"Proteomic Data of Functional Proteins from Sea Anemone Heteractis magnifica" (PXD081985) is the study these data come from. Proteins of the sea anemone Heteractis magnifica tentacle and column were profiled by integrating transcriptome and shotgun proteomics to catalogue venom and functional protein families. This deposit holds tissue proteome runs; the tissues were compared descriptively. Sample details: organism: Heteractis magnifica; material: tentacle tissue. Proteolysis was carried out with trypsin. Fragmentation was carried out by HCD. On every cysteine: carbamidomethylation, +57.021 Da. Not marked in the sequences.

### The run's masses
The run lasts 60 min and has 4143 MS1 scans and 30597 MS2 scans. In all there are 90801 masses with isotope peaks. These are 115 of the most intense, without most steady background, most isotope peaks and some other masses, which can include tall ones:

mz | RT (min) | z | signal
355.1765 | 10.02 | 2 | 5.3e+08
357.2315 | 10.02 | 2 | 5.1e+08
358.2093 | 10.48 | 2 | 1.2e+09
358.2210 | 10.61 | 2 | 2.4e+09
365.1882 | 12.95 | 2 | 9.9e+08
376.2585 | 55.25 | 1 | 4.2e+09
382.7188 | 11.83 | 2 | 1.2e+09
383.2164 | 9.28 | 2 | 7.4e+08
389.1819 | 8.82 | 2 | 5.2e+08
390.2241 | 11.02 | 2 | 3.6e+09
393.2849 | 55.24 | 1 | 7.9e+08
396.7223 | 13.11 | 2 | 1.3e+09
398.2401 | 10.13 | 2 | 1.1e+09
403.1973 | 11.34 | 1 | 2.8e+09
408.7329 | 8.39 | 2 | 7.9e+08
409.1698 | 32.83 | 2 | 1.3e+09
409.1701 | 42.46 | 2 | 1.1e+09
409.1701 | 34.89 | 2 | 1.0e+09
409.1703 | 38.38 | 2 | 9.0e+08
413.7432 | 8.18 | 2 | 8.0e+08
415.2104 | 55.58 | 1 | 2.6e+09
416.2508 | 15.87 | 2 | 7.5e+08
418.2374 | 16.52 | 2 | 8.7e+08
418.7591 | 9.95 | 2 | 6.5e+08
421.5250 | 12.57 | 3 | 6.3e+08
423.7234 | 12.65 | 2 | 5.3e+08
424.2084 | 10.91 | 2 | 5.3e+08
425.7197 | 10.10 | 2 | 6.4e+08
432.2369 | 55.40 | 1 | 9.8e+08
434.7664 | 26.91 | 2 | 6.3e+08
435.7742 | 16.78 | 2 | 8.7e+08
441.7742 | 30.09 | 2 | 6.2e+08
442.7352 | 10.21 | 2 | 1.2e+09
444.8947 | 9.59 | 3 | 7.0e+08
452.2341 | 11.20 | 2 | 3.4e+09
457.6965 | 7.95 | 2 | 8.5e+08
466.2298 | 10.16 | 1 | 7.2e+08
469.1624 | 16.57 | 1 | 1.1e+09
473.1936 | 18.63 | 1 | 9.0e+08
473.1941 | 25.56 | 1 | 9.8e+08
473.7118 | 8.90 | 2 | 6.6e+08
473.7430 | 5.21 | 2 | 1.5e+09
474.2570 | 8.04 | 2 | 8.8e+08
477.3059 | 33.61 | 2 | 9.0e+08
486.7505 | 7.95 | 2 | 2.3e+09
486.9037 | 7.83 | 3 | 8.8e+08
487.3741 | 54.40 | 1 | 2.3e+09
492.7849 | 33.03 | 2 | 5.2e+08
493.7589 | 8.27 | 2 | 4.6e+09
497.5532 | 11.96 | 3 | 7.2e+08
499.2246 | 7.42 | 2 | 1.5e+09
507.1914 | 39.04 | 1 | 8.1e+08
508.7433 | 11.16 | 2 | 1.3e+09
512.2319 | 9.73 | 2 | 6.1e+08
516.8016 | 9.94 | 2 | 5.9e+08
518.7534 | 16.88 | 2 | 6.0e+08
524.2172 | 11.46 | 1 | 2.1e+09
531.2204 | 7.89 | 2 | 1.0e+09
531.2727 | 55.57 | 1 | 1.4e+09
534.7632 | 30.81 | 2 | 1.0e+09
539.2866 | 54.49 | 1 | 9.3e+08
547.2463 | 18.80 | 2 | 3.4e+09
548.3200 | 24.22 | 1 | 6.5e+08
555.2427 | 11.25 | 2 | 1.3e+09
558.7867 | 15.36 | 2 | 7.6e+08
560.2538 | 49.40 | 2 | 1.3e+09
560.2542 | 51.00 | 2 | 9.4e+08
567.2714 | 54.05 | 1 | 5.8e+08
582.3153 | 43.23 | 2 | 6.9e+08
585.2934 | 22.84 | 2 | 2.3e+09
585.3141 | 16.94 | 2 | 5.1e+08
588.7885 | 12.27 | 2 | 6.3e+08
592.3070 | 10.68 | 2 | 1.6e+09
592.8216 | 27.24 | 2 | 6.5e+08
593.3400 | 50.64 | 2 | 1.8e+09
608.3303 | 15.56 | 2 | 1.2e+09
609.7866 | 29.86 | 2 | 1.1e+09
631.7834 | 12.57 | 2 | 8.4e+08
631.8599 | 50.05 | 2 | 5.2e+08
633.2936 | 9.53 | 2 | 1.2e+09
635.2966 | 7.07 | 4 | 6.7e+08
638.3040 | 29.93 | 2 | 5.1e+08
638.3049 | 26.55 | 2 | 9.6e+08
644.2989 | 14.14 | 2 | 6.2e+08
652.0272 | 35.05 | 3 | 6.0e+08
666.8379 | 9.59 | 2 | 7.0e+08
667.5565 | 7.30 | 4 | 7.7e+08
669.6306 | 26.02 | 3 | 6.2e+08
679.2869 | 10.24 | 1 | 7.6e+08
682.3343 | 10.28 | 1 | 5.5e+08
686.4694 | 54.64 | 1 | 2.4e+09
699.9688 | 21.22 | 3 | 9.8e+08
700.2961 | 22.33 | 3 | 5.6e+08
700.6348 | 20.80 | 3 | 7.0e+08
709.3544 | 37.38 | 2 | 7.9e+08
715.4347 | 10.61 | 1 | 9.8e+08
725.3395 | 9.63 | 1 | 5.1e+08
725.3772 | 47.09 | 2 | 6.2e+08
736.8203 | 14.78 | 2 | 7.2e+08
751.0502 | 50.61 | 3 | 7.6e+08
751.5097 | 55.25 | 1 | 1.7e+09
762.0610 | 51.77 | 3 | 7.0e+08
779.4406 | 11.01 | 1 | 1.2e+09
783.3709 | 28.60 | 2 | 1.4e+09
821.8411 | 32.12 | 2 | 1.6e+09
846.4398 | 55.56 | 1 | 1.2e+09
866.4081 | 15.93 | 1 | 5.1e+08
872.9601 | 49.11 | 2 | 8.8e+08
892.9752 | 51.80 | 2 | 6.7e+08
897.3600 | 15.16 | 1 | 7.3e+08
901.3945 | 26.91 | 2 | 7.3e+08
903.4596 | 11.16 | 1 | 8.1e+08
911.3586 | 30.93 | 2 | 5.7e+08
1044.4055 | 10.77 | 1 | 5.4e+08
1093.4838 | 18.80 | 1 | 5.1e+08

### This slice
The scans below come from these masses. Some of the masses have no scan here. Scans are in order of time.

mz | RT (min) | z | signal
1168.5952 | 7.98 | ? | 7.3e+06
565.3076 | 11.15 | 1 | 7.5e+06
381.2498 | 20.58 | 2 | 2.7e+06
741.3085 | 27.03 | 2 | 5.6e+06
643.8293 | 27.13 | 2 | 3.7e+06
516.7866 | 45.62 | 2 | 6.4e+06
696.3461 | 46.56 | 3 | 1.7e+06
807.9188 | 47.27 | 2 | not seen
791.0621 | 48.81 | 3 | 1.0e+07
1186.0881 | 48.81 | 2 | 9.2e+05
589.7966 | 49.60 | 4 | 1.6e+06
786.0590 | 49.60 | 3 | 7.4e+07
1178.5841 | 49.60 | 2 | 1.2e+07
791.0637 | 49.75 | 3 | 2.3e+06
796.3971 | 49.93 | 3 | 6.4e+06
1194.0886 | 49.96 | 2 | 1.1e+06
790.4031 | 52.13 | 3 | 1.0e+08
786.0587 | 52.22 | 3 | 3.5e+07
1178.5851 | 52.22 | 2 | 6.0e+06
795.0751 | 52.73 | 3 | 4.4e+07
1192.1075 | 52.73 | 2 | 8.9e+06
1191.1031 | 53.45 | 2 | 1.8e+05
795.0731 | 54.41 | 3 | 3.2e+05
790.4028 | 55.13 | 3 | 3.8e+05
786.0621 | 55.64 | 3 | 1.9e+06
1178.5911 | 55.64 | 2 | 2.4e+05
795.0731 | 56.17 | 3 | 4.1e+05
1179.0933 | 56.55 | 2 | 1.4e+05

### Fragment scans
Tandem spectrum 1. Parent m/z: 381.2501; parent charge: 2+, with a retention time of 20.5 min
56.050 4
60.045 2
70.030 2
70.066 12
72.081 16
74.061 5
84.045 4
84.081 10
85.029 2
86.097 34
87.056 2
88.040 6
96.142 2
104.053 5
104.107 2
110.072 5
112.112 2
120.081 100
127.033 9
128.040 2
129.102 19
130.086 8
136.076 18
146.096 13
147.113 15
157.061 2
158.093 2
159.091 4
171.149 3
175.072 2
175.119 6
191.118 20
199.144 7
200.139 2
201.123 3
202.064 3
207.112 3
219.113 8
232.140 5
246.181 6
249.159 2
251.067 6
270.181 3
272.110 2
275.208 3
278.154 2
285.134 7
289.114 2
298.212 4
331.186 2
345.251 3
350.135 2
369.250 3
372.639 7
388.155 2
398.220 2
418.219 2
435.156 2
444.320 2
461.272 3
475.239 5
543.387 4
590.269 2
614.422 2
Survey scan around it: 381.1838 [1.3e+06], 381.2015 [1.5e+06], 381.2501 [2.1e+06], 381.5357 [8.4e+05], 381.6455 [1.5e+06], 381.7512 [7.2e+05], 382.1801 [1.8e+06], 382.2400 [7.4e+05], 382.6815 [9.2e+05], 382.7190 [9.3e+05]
Sequences that fit:
* FAVVVVK	98%
Peak assignments:
mz,ion
72.081,imm(V)
84.081,imm(K-NH3)
120.081,imm(F)
129.102,y1-H2O+
130.086,y1-NH3+
147.113,y1+
171.149,int VV-CO
191.118,a2+
199.144,int VV
219.113,b2+
246.181,y2+
270.181,int AVV
298.212,int VVV
345.251,y3+
369.250,int AVVV
444.320,y4+
543.387,y5+
614.422,y6+

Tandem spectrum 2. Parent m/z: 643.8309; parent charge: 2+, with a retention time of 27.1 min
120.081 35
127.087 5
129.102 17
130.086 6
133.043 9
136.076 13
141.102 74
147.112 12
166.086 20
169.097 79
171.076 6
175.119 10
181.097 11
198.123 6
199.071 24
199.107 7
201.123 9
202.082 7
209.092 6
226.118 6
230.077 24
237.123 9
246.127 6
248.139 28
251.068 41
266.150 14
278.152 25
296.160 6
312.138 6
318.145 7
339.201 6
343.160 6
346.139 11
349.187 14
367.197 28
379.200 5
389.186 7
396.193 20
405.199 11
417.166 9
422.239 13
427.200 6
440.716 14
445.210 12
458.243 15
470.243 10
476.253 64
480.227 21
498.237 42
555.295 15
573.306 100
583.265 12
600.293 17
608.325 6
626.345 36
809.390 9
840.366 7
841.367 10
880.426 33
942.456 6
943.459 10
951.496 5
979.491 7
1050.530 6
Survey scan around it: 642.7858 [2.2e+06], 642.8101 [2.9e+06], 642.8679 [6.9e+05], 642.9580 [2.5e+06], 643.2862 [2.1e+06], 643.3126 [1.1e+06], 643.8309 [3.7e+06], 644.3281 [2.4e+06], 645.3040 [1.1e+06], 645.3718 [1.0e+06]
Sequences that fit: none found

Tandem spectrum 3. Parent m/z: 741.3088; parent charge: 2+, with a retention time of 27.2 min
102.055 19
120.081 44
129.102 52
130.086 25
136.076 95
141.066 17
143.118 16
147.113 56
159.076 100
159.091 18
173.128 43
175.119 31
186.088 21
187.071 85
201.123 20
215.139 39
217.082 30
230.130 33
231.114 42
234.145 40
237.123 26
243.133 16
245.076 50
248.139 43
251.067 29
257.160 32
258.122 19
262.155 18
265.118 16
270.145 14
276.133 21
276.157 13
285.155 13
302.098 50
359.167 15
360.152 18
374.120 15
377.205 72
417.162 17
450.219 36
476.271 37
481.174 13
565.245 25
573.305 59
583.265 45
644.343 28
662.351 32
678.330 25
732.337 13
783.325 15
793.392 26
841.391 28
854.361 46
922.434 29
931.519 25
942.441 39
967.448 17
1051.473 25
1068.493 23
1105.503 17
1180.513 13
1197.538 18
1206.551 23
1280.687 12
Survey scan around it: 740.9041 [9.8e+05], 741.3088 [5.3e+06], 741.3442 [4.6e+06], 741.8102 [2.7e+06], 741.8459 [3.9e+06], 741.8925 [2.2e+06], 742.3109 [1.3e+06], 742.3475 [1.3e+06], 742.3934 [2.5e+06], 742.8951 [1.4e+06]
Sequences that fit:
* DADEEEMWVTEK	99%
Peak assignments:
mz,ion
102.055,imm(E)
129.102,y1-H2O+
130.086,y1-NH3+
147.113,y1+
159.076,a2+
159.091,imm(W)
187.071,b2+
276.157,y2+
302.098,b3+
374.120,int DEE
377.205,y3+
476.271,y4+
644.343,y5-H2O+
662.351,y5+
793.392,y6+
922.434,y7+
1051.473,y8+
1180.513,y9+

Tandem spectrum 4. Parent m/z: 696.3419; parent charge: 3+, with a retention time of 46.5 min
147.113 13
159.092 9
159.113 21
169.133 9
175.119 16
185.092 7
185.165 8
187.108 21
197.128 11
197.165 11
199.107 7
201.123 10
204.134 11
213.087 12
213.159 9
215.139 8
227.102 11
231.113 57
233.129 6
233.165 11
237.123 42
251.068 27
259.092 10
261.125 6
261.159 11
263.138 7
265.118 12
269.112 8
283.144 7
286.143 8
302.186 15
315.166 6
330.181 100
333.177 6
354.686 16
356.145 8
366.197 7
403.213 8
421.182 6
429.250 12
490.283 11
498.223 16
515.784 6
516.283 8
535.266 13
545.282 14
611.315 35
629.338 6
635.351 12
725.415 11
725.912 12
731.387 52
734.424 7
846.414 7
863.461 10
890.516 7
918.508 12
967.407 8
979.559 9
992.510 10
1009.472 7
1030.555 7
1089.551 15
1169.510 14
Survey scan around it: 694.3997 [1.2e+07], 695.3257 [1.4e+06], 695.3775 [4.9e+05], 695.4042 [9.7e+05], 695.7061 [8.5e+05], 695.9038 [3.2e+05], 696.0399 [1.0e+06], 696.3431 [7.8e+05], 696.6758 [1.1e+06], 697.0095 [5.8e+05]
Sequences that fit:
* ERPDLPPICYDPVLCSR	99%
Peak assignments:
mz,ion
175.119,y1+
354.686,b6++
366.197,y6++
403.213,b7++
535.266,y4+
611.315,b5+
731.387,y6+
846.414,y7+
918.508,b8+
1009.472,y8+
1169.510,y9+

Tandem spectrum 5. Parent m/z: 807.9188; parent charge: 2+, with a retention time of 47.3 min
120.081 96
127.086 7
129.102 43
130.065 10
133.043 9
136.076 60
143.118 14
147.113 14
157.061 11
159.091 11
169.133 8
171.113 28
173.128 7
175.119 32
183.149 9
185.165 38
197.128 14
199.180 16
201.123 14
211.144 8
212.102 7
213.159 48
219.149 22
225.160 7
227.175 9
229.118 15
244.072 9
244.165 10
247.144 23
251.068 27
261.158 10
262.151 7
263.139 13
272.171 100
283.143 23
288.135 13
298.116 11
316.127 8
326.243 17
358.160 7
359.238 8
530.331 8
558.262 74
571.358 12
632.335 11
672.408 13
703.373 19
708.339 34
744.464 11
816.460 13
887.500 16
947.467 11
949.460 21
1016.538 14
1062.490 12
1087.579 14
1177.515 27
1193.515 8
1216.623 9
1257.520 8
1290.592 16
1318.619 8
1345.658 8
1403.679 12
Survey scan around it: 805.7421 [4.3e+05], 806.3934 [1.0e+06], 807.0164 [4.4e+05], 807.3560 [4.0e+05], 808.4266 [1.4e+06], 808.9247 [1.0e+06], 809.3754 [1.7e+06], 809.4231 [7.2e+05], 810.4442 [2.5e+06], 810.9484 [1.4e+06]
Sequences that fit:
* VAVEEAEALAASN[+0.9840]LAR	95%
Peak assignments:
mz,ion
143.118,a2+
171.113,b2+
175.119,y1+
359.238,y3+
632.335,y6+
703.373,y7+
816.460,y8+
887.500,y9+
1016.538,y10+
1087.579,y11+
1216.623,y12+
1345.658,y13+

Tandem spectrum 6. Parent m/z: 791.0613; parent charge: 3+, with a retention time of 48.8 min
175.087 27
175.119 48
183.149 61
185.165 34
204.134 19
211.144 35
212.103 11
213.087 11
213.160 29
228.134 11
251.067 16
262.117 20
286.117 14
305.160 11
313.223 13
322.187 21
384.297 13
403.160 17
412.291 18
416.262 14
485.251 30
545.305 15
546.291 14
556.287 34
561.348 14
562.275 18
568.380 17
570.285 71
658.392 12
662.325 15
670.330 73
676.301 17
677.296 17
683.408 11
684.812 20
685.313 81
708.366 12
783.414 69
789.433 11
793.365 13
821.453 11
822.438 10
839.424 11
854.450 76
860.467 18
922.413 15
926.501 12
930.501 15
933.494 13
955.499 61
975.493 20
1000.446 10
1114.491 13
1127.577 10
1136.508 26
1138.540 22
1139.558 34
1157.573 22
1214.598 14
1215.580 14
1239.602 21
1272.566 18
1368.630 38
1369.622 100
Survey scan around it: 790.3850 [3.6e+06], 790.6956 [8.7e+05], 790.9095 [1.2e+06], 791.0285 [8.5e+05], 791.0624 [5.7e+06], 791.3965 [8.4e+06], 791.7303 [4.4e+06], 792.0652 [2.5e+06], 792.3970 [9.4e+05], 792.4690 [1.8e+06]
Sequences that fit:
* KIAVGVDNESGGSW[+15.9949]TALNAYFR	90%
Peak assignments:
mz,ion
175.119,y1+
228.134,int LN
305.160,y2-NH3+
313.223,b3+
322.187,y2+
384.297,a4+
412.291,b4+
485.251,y3+
556.287,y4+
568.380,b6+
570.285,y9-H2O++
670.330,y5+
683.408,b7+
783.414,y6+
854.450,y7+
926.501,b9+
955.499,y8+
1127.577,b12+
1139.558,y9-H2O+
1157.573,y9+
1214.598,b13+

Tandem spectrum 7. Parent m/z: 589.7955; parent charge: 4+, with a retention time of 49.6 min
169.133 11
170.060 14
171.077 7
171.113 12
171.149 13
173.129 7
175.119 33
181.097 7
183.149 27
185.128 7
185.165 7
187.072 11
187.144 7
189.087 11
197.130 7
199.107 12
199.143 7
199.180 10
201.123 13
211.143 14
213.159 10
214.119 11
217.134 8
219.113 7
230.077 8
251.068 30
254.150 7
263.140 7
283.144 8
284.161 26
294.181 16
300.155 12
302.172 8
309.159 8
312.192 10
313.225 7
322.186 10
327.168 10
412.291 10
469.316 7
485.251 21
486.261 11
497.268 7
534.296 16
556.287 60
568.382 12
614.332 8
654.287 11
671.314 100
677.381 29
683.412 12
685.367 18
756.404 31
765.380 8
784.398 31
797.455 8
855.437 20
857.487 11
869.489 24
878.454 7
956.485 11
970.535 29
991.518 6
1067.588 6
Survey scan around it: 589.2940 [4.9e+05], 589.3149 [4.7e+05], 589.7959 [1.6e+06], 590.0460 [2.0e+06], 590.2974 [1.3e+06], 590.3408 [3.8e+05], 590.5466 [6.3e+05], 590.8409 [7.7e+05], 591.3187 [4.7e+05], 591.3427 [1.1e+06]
Relative to scan 6, the neutral mass is about 15.01 Da lighter. Shared peaks include scan 6's b3+, b4+, b6+, b7+, y1+, y2+, y3+ and y4+.
Sequences that fit:
* KIAVGVDNESGGSWTALN[+0.9840]AYFR	99%
Peak assignments:
mz,ion
175.119,y1+
300.155,int ALN[+0.9840]
313.225,b3+
322.186,y2+
412.291,b4+
469.316,b5+
485.251,y3+
556.287,y4+
568.382,b6+
654.287,y5-NH3+
671.314,y5+
683.412,b7+
784.398,y6+
797.455,b8+
855.437,y7+
956.485,y8+

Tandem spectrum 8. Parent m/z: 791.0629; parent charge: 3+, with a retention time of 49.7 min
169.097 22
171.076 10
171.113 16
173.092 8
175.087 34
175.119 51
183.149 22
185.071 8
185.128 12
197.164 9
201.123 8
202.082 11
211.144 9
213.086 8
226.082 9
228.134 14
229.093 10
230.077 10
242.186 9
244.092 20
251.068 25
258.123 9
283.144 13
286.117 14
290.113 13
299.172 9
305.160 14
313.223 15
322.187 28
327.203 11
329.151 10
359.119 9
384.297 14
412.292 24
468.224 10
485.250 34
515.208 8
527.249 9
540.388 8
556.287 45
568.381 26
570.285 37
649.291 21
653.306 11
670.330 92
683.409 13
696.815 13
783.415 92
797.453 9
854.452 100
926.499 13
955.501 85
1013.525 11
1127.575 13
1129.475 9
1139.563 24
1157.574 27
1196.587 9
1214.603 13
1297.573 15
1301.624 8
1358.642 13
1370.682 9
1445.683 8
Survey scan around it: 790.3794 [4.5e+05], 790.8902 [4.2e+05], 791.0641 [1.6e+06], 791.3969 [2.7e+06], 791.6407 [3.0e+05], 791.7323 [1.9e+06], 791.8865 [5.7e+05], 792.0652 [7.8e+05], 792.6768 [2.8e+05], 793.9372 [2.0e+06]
The same precursor as scan 6. The peaks in common include scan 6's y2+, y3+, y4+, y5+, y6+, y7+, y8+ and y9+.
Sequences that fit:
* KIAVGVDNESGGSW[+15.9949]TALNAYFR	90%
Peak assignments:
mz,ion
171.113,int AV
173.092,int TA
175.119,y1+
185.128,int IA
202.082,int SGG
226.082,int NE-H2O
228.134,int LN
230.077,int DN
242.186,b2+
244.092,int NE
290.113,int SW[+15.9949]
299.172,int ALN
305.160,y2-NH3+
313.223,b3+
322.187,y2+
327.203,int AVGV
359.119,int DNE
384.297,a4+
412.292,b4+
468.224,y3-NH3+
485.250,y3+
540.388,a6+
556.287,y4+
568.381,b6+
570.285,y9-H2O++
653.306,y5-NH3+
670.330,y5+
683.409,b7+
783.415,y6+
797.453,b8+
854.452,y7+
926.499,b9+
955.501,y8+
1013.525,b10+
1127.575,b12+
1139.563,y9-H2O+
1157.574,y9+
1196.587,b13-H2O+
1214.603,b13+
1301.624,y11+
1358.642,y12+
1445.683,y13+

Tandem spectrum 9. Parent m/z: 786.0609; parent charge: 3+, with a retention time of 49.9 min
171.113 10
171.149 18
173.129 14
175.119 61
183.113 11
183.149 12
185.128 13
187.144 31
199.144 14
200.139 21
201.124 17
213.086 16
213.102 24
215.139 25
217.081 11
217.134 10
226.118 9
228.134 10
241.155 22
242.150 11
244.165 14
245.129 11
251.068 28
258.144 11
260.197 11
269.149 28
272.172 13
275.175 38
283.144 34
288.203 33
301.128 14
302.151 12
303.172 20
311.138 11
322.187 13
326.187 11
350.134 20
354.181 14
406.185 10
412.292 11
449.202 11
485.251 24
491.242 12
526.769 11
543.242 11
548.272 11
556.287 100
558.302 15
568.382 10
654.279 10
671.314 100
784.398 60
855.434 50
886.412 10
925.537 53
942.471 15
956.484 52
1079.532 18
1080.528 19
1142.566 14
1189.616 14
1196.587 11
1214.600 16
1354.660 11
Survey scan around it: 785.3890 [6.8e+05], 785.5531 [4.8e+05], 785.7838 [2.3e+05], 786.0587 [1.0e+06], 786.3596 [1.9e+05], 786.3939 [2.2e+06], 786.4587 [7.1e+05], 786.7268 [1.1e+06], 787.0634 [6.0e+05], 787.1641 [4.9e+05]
The same neutral mass as scan 7, at another charge and at about the same time. Recurring here: scan 7's y1+, y2+, y3+, y4+, y5+, y6+, y7+ and y8+.
Sequences that fit:
* KIAVGVDNESGGSWTALN[+0.9840]AYFR	98%
Peak assignments:
mz,ion
175.119,y1+
228.134,int AVG
322.187,y2+
350.134,int N[+0.9840]AY
412.292,b4+
485.251,y3+
526.769,b11-H2O++
556.287,y4+
568.382,b6+
671.314,y5+
784.398,y6+
855.434,y7+
956.484,y8+
1142.566,y9+
1196.587,b13-H2O+
1214.600,b13+

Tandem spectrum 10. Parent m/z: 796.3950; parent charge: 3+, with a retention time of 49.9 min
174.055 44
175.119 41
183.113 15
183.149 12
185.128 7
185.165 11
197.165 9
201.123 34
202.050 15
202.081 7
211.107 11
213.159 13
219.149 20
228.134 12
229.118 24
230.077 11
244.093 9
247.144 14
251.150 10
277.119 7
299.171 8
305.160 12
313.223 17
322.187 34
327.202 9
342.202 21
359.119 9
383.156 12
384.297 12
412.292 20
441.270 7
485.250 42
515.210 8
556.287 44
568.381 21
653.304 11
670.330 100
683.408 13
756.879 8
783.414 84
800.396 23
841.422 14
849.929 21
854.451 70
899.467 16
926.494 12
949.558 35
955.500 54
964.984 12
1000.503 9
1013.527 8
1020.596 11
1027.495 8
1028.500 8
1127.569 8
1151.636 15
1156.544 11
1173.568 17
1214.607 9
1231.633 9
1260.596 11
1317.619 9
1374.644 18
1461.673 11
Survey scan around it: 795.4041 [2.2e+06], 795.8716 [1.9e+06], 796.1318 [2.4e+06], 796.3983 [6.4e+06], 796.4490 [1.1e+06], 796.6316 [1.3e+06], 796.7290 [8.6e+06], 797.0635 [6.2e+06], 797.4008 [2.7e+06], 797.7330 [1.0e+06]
Against scan 8, this peptide measures about 16.00 Da heavier. The peaks in common include scan 8's y1+, y2+, y3+, y4+, y5+, y6+, y7+ and y8+. Moved by the same mass: that scan's y9+ to 1173.568, y11+ to 1317.619, y12+ to 1374.644, y13+ to 1461.673.
Sequences that fit:
* KIAVGVDNESGGSW[+31.9898]TALNAYFR	90%
Peak assignments:
mz,ion
175.119,y1+
185.128,int IA
202.081,int SGG
228.134,int LN
230.077,int DN
244.093,int NE
299.171,int ALN
305.160,y2-NH3+
313.223,b3+
322.187,y2+
327.202,int AVGV
359.119,int DNE
384.297,a4+
412.292,b4+
485.250,y3+
556.287,y4+
568.381,b6+
653.304,y5-NH3+
670.330,y5+
683.408,b7+
783.414,y6+
854.451,y7+
926.494,b9+
955.500,y8+
1013.527,b10+
1127.569,b12+
1156.544,y9-NH3+
1173.568,y9+
1214.607,b13+
1260.596,y10+
1317.619,y11+
1374.644,y12+
1461.673,y13+

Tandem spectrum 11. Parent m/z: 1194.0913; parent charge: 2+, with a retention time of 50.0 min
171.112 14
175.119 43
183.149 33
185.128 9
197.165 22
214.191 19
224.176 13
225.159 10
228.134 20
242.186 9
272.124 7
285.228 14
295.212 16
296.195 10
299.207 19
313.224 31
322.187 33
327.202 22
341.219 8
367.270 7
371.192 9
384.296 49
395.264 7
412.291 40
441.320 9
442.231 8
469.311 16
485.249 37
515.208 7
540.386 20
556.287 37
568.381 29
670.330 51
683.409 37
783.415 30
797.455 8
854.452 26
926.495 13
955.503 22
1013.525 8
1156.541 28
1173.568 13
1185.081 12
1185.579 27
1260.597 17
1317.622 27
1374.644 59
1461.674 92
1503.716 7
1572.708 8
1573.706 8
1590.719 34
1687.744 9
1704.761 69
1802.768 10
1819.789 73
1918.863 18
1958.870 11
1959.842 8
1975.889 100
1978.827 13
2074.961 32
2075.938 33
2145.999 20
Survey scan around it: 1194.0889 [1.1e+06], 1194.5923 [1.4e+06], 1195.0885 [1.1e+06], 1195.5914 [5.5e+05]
Same neutral mass as scan 10, at another charge and at about the same time. Shared peaks include that scan's y6+, y7+, y8+, y9+, y10+, y11+, y12+ and y13+.
Sequences that fit:
* KIAVGVDNESGGSW[+31.9898]TALNAYFR	90%
Peak assignments:
mz,ion
171.112,int AV
175.119,y1+
185.128,int IA
214.191,a2+
224.176,b2-H2O+
225.159,b2-NH3+
228.134,int LN
242.186,b2+
272.124,int GVD
285.228,a3+
295.212,b3-H2O+
296.195,b3-NH3+
313.224,b3+
322.187,y2+
327.202,int AVGV
341.219,int IAVG
371.192,int VGVD
384.296,a4+
395.264,b4-NH3+
412.291,b4+
441.320,a5+
469.311,b5+
485.249,y3+
540.386,a6+
556.287,y4+
568.381,b6+
670.330,y5+
683.409,b7+
783.415,y6+
797.455,b8+
854.452,y7+
926.495,b9+
955.503,y8+
1013.525,b10+
1156.541,y9-NH3+
1173.568,y9+
1185.081,prec-H2O++
1185.579,prec-NH3++
1260.597,y10+
1317.622,y11+
1374.644,y12+
1461.674,y13+
1572.708,y14-H2O+
1573.706,y14-H2O+ M+1
1590.719,y14+
1687.744,y15-NH3+
1704.761,y15+
1802.768,y16-NH3+
1819.789,y16+
1918.863,y17+
1975.889,y18+
2074.961,y19+
2145.999,y20+

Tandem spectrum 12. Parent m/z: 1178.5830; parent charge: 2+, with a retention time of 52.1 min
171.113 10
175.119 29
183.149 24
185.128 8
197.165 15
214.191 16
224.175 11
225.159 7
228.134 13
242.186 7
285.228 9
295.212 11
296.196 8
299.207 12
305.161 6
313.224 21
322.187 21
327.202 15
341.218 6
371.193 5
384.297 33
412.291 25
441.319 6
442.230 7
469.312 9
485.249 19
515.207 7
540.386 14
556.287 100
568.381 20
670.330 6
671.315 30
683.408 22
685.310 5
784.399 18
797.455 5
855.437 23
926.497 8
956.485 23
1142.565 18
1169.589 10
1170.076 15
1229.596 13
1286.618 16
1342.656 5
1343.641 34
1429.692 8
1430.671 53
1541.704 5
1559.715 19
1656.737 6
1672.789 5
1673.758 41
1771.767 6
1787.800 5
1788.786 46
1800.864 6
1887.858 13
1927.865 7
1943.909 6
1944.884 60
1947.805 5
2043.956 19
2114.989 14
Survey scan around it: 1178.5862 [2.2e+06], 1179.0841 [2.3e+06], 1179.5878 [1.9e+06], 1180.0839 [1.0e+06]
Same neutral mass as scan 7, in a different charge state, but 2 min later. Recurring here: that scan's y1+, y2+, y3+, y4+, y5+, y6+, y7+ and y8+.
Sequences that fit:
* KIAVGVDNESGGSWTALN[+0.9840]AYFR	99%
Peak assignments:
mz,ion
171.113,int AV
175.119,y1+
185.128,int IA
214.191,a2+
224.175,b2-H2O+
225.159,b2-NH3+
228.134,int AVG
242.186,b2+
285.228,a3+
295.212,b3-H2O+
296.196,b3-NH3+
305.161,y2-NH3+
313.224,b3+
322.187,y2+
327.202,int AVGV
341.218,int IAVG
371.193,int VGVD
384.297,a4+
412.291,b4+
441.319,a5+
469.312,b5+
485.249,y3+
540.386,a6+
556.287,y4+
568.381,b6+
671.315,y5+
683.408,b7+
784.399,y6+
797.455,b8+
855.437,y7+
926.497,b9+
956.485,y8+
1142.565,y9+
1169.589,prec-H2O++
1170.076,prec-NH3++
1229.596,y10+
1286.618,y11+
1343.641,y12+
1430.671,y13+
1541.704,y14-H2O+
1559.715,y14+
1656.737,y15-NH3+
1673.758,y15+
1771.767,y16-NH3+
1788.786,y16+
1800.864,b18+
1887.858,y17+
1927.865,y18-NH3+
1944.884,y18+
2043.956,y19+
2114.989,y20+

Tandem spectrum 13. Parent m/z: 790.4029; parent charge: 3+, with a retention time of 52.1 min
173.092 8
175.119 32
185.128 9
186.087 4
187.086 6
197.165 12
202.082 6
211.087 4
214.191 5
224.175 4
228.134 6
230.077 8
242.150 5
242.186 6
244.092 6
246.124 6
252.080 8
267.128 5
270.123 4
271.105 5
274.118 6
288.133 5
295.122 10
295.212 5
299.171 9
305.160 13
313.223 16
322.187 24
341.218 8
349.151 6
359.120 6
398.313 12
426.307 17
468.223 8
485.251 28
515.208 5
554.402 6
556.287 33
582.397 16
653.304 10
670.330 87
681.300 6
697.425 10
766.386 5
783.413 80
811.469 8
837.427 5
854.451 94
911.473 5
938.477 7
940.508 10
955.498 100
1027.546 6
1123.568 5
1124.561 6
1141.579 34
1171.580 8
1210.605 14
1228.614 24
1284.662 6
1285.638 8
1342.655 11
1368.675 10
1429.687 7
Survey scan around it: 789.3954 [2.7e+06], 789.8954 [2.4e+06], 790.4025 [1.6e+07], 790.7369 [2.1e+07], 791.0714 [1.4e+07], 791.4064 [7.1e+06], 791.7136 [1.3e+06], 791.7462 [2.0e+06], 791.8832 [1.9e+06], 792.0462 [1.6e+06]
Sequences that fit: none found

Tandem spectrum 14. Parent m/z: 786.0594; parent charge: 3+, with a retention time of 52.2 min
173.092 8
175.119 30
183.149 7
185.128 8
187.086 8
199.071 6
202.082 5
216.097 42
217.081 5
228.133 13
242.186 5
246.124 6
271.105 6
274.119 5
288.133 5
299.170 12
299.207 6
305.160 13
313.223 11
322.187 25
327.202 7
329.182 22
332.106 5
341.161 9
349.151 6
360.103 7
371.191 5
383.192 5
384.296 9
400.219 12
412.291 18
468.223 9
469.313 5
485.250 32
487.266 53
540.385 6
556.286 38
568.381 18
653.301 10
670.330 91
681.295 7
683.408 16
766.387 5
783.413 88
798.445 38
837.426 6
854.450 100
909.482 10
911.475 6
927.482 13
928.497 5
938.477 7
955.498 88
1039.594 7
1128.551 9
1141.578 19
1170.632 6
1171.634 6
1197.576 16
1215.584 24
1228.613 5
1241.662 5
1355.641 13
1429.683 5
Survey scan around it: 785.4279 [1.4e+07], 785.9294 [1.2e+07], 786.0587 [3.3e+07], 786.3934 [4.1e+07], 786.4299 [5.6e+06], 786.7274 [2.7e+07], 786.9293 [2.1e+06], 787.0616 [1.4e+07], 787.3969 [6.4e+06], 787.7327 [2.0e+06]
The same neutral mass as scan 7, at another charge, but 3 min later. A modification may sit on another residue here, which would move the fragments between the two sites. Shared peaks include that scan's b4+, b5+, b6+, b7+, y1+, y2+, y3+ and y4+.
Sequences that fit:
* KIAVGVDN[+0.9840]ESGGSWTALNAYFR	99%
Peak assignments:
mz,ion
173.092,int TA
175.119,y1+
185.128,int IA
199.071,int ES-H2O
202.082,int SGG
217.081,int ES
228.133,int LN
242.186,b2+
246.124,int SW-CO
274.119,int SW
288.133,int WT
299.170,int ALN
305.160,y2-NH3+
313.223,b3+
322.187,y2+
327.202,int AVGV
332.106,int N[+0.9840]ES
349.151,int NAY
360.103,int DN[+0.9840]E
371.191,int VGVD
384.296,a4+
400.219,int TALN
412.291,b4+
468.223,y3-NH3+
469.313,b5+
485.250,y3+
540.385,a6+
556.286,y4+
568.381,b6+
653.301,y5-NH3+
670.330,y5+
683.408,b7+
766.387,y6-NH3+
783.413,y6+
837.426,y7-NH3+
854.450,y7+
927.482,b9+
938.477,y8-NH3+
955.498,y8+
1128.551,b12+
1141.578,y9+
1197.576,b13-H2O+
1215.584,b13+
1228.613,y10+
1429.683,y13+

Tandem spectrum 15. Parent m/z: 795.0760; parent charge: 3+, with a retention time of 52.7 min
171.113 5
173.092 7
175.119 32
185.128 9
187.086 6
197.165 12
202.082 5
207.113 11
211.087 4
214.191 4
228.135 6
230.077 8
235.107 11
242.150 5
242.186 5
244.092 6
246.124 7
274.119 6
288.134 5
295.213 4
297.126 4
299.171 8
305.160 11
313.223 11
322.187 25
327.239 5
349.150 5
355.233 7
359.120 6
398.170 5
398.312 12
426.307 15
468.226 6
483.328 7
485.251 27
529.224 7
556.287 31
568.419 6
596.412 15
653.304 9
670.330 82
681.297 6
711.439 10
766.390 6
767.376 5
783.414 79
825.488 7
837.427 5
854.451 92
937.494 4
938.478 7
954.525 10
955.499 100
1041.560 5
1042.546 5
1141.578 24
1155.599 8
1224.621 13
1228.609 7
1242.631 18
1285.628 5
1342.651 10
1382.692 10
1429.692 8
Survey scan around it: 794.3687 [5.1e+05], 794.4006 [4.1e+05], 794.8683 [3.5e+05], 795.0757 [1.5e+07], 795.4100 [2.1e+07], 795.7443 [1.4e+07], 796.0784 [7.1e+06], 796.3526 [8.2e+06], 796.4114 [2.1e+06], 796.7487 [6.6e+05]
Sequences that fit: unidentified

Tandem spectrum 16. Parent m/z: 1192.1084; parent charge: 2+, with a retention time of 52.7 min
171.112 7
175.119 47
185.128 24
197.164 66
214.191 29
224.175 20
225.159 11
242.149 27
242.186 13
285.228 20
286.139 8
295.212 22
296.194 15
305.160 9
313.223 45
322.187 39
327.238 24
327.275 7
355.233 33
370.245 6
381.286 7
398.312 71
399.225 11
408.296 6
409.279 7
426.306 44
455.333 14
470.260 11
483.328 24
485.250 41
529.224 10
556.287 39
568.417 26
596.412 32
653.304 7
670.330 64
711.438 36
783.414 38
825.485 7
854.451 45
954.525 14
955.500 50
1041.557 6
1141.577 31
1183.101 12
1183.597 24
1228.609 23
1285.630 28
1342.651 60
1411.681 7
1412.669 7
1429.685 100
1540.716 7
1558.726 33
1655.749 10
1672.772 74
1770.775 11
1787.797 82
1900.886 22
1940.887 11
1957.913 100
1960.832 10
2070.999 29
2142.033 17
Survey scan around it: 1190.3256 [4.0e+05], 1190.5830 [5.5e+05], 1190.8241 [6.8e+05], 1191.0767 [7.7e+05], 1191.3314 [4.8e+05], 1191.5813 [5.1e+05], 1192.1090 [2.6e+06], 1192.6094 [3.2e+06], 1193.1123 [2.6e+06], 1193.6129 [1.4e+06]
Sequences that fit: not identified

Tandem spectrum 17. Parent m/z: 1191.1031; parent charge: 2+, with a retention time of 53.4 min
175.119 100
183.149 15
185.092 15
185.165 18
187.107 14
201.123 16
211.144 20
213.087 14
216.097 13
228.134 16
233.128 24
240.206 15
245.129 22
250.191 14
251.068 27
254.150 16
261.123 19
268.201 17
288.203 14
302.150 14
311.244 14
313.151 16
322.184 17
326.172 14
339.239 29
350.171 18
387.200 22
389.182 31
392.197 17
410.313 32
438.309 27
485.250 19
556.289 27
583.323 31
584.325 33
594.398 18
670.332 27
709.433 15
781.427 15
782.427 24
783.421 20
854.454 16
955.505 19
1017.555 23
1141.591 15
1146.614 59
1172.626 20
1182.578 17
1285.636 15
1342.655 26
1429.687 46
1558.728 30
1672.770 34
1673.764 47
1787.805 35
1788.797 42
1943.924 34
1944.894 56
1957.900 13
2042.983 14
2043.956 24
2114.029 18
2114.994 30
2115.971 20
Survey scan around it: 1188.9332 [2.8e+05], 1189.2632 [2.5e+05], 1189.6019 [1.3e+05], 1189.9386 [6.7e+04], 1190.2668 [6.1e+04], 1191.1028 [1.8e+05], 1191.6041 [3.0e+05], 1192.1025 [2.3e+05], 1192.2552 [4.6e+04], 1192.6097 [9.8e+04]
Compared with scan 10, the neutral mass is about 5.97 Da lighter. The peaks in common include that scan's y1+, y2+, y3+, y4+, y5+, y6+, y7+ and y8+.
Sequences that fit:
* [+26.0157]-KIAVGVDNESGGSWTALNAYFR	85%
Peak assignments:
mz,ion
175.119,y1+
228.134,int LN
240.206,a2+
250.191,b2-H2O+
268.201,b2+
311.244,a3+
322.184,y2+
339.239,b3+
410.313,a4+
438.309,b4+
485.250,y3+
556.289,y4+
594.398,b6+
670.332,y5+
709.433,b7+
783.421,y6+
854.454,y7+
955.505,y8+
1141.591,y9+
1182.578,prec-NH3++
1285.636,y11+
1342.655,y12+
1429.687,y13+
1558.728,y14+
1672.770,y15+
1673.764,y15+ M+1
1787.805,y16+
1788.797,y16+ M+1
1943.924,y18+
2042.983,y19+
2114.029,y20+

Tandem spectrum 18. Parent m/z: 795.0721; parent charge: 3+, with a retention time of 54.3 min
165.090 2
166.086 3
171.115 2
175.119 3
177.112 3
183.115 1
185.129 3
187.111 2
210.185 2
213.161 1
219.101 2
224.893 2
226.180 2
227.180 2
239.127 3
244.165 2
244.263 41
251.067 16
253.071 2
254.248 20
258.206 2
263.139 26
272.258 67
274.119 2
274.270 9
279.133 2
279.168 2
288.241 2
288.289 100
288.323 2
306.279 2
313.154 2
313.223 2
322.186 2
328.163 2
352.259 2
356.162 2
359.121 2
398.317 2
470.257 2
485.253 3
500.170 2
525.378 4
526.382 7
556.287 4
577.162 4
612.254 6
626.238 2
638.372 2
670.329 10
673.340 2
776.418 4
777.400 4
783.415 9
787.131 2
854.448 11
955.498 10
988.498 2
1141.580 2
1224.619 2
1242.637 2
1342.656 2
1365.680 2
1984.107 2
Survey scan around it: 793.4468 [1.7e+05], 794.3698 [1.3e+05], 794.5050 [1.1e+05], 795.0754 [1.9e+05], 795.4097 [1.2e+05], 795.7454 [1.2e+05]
Sequences that fit: no confident match

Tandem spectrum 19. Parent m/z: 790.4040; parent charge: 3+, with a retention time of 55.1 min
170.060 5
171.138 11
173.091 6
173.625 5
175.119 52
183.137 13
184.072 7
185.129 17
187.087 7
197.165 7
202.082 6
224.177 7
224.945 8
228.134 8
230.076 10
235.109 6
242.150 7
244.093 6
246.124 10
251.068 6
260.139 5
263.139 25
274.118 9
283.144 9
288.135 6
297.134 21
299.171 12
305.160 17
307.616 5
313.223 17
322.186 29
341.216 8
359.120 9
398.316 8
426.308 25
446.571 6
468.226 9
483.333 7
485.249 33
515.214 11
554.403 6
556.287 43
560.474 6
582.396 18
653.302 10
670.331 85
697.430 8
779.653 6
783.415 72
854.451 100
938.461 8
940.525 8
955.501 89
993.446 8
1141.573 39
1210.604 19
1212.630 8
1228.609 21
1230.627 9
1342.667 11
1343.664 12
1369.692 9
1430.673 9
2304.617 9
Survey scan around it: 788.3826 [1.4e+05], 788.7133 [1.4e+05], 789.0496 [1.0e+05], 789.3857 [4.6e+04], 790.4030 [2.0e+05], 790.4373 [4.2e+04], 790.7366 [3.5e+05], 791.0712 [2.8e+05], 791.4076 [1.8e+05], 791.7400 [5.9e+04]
Sequences that fit:
* KIAIGVDNESGGSWTALNAYFR	90%
Peak assignments:
mz,ion
173.091,int TA
175.119,y1+
184.072,int SGG-H2O
185.129,int IA
202.082,int SGG
224.177,b2-H2O+
228.134,int LN
230.076,int DN
235.109,int AY
242.150,int AIG
244.093,int NE
246.124,int SW-CO
260.139,int WT-CO
274.118,int SW
288.135,int WT
299.171,int ALN
305.160,y2-NH3+
313.223,b3+
322.186,y2+
341.216,int AIGV
359.120,int DNE
398.316,a4+
426.308,b4+
468.226,y3-NH3+
483.333,b5+
485.249,y3+
554.403,a6+
556.287,y4+
582.396,b6+
653.302,y5-NH3+
670.331,y5+
697.430,b7+
783.415,y6+
854.451,y7+
938.461,y8-NH3+
955.501,y8+
1141.573,b12+
1210.604,b13-H2O+
1228.609,b13+
1342.667,y12+
1343.664,y12+ M+1

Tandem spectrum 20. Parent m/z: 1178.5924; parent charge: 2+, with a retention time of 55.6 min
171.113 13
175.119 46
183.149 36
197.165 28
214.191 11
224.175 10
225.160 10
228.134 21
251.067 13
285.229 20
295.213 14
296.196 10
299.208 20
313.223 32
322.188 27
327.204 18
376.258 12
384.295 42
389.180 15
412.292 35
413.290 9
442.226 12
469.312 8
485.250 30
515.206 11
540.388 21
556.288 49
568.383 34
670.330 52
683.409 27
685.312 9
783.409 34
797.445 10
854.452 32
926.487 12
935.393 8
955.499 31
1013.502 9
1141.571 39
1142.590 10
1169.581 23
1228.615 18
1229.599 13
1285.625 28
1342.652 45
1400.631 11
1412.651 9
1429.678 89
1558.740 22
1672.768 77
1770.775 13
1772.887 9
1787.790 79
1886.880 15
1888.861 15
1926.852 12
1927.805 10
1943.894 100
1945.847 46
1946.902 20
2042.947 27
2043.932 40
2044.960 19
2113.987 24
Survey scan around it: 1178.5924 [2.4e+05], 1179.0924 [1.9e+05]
Sequences that fit:
* KIAVGVDNESGGSWTALNAYFR at M+1	99%
Peak assignments:
mz,ion
171.113,int AV
175.119,y1+
214.191,a2+
224.175,b2-H2O+
225.160,b2-NH3+
228.134,int LN
285.229,a3+
295.213,b3-H2O+
296.196,b3-NH3+
313.223,b3+
322.188,y2+
327.204,int AVGV
384.295,a4+
412.292,b4+
469.312,b5+
485.250,y3+
540.388,a6+
556.288,y4+
568.383,b6+
670.330,y5+
683.409,b7+
783.409,y6+
797.445,b8+
854.452,y7+
926.487,b9+
955.499,y8+
1141.571,y9+
1169.581,prec-NH3++
1228.615,y10+
1285.625,y11+
1342.652,y12+
1412.651,y13-NH3+
1429.678,y13+
1558.740,y14+
1672.768,y15+
1770.775,y16-NH3+
1787.790,y16+
1886.880,y17+
1926.852,y18-NH3+
1943.894,y18+
2042.947,y19+
2113.987,y20+

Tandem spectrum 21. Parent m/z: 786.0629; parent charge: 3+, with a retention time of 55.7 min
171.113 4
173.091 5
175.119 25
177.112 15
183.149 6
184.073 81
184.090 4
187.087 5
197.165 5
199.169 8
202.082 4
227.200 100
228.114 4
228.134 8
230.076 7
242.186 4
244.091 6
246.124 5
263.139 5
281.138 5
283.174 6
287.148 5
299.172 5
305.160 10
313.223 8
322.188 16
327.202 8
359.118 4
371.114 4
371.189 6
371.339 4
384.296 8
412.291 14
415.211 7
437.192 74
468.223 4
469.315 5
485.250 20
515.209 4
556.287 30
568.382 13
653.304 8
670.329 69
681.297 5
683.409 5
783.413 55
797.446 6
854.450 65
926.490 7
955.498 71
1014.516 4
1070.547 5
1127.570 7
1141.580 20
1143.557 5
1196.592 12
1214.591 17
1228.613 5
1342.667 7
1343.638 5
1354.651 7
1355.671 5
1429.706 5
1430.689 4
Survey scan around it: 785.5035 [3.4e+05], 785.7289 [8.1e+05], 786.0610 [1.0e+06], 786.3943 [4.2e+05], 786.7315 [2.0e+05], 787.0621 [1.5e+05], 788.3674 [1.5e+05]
Sequences that fit:
* KIAVGVDNESGGSWTALNAYFR at M+1	99%
Peak assignments:
mz,ion
171.113,int AV
173.091,int TA
175.119,y1+
184.073,int SGG-H2O
202.082,int SGG
228.134,int LN
230.076,int DN
242.186,b2+
244.091,int NE
299.172,int ALN
305.160,y2-NH3+
313.223,b3+
322.188,y2+
327.202,int AVGV
359.118,int DNE
371.189,int VGVD
384.296,a4+
412.291,b4+
468.223,y3-NH3+
469.315,b5+
485.250,y3+
556.287,y4+
568.382,b6+
653.304,y5-NH3+
670.329,y5+
683.409,b7+
783.413,y6+
797.446,b8+
854.450,y7+
926.490,b9+
955.498,y8+
1070.547,b11+
1127.570,b12+
1141.580,y9+
1196.592,b13-H2O+
1214.591,b13+
1228.613,y10+

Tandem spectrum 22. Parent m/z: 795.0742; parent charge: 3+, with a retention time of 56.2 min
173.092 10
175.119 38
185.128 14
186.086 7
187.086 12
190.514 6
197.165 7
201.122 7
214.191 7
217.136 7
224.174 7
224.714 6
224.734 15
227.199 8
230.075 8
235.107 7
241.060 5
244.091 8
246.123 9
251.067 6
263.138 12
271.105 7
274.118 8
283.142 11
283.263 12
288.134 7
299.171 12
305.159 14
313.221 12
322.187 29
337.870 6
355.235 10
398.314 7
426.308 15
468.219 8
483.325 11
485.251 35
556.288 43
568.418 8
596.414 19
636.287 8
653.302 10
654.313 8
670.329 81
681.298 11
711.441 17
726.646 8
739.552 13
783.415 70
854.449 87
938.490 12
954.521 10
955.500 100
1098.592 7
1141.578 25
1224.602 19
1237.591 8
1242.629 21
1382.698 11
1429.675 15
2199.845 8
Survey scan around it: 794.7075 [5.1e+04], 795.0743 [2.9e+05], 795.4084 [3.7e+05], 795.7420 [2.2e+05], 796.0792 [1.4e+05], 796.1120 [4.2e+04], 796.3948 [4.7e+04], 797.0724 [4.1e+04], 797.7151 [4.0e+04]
Sequences that fit: unknown

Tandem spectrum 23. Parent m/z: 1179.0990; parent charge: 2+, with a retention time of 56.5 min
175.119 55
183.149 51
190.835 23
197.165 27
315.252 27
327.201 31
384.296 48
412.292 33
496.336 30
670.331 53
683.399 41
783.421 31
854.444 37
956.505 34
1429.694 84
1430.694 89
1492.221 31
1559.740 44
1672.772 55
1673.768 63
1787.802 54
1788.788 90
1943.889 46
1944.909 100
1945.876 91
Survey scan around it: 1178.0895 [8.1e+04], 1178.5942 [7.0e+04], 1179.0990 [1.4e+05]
Sequences that fit:
* KIAVGVDNESGGSWTALNAYFR at M+2	90%
Peak assignments:
mz,ion
175.119,y1+
327.201,int AVGV
384.296,a4+
412.292,b4+
670.331,y5+
783.421,y6+
854.444,y7+
1429.694,y13+
1430.694,y13+ M+1
1672.772,y15+
1673.768,y15+ M+1
1787.802,y16+
1943.889,y18+

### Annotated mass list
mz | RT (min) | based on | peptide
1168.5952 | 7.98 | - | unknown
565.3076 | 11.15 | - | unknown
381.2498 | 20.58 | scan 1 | FAVVVVK
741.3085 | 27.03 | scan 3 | DADEEEMWVTEK
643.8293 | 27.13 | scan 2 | unknown
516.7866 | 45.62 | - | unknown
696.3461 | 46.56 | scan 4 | ERPDLPPICYDPVLCSR
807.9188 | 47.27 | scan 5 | VAVEEAEALAASN[+0.9840]LAR
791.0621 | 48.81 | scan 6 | KIAVGVDNESGGSW[+15.9949]TALNAYFR
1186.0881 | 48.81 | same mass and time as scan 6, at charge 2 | KIAVGVDNESGGSW[+15.9949]TALNAYFR
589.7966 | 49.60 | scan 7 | KIAVGVDNESGGSWTALN[+0.9840]AYFR
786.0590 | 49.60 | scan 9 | KIAVGVDNESGGSWTALN[+0.9840]AYFR
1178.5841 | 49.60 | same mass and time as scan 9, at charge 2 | KIAVGVDNESGGSWTALN[+0.9840]AYFR
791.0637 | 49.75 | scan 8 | KIAVGVDNESGGSW[+15.9949]TALNAYFR
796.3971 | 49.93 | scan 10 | KIAVGVDNESGGSW[+31.9898]TALNAYFR
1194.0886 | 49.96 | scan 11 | KIAVGVDNESGGSW[+31.9898]TALNAYFR
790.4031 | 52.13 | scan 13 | unknown
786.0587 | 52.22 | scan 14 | KIAVGVDN[+0.9840]ESGGSWTALNAYFR
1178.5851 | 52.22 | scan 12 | KIAVGVDNESGGSWTALN[+0.9840]AYFR
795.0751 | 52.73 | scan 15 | unknown
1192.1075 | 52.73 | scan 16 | unknown
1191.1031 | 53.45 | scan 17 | [+26.0157]-KIAVGVDNESGGSWTALNAYFR
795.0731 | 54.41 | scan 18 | unknown
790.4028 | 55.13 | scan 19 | KIAIGVDNESGGSWTALNAYFR
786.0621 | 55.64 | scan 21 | KIAVGVDNESGGSWTALNAYFR at M+1
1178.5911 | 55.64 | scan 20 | KIAVGVDNESGGSWTALNAYFR at M+1
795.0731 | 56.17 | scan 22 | unknown
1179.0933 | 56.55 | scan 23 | KIAVGVDNESGGSWTALNAYFR at M+2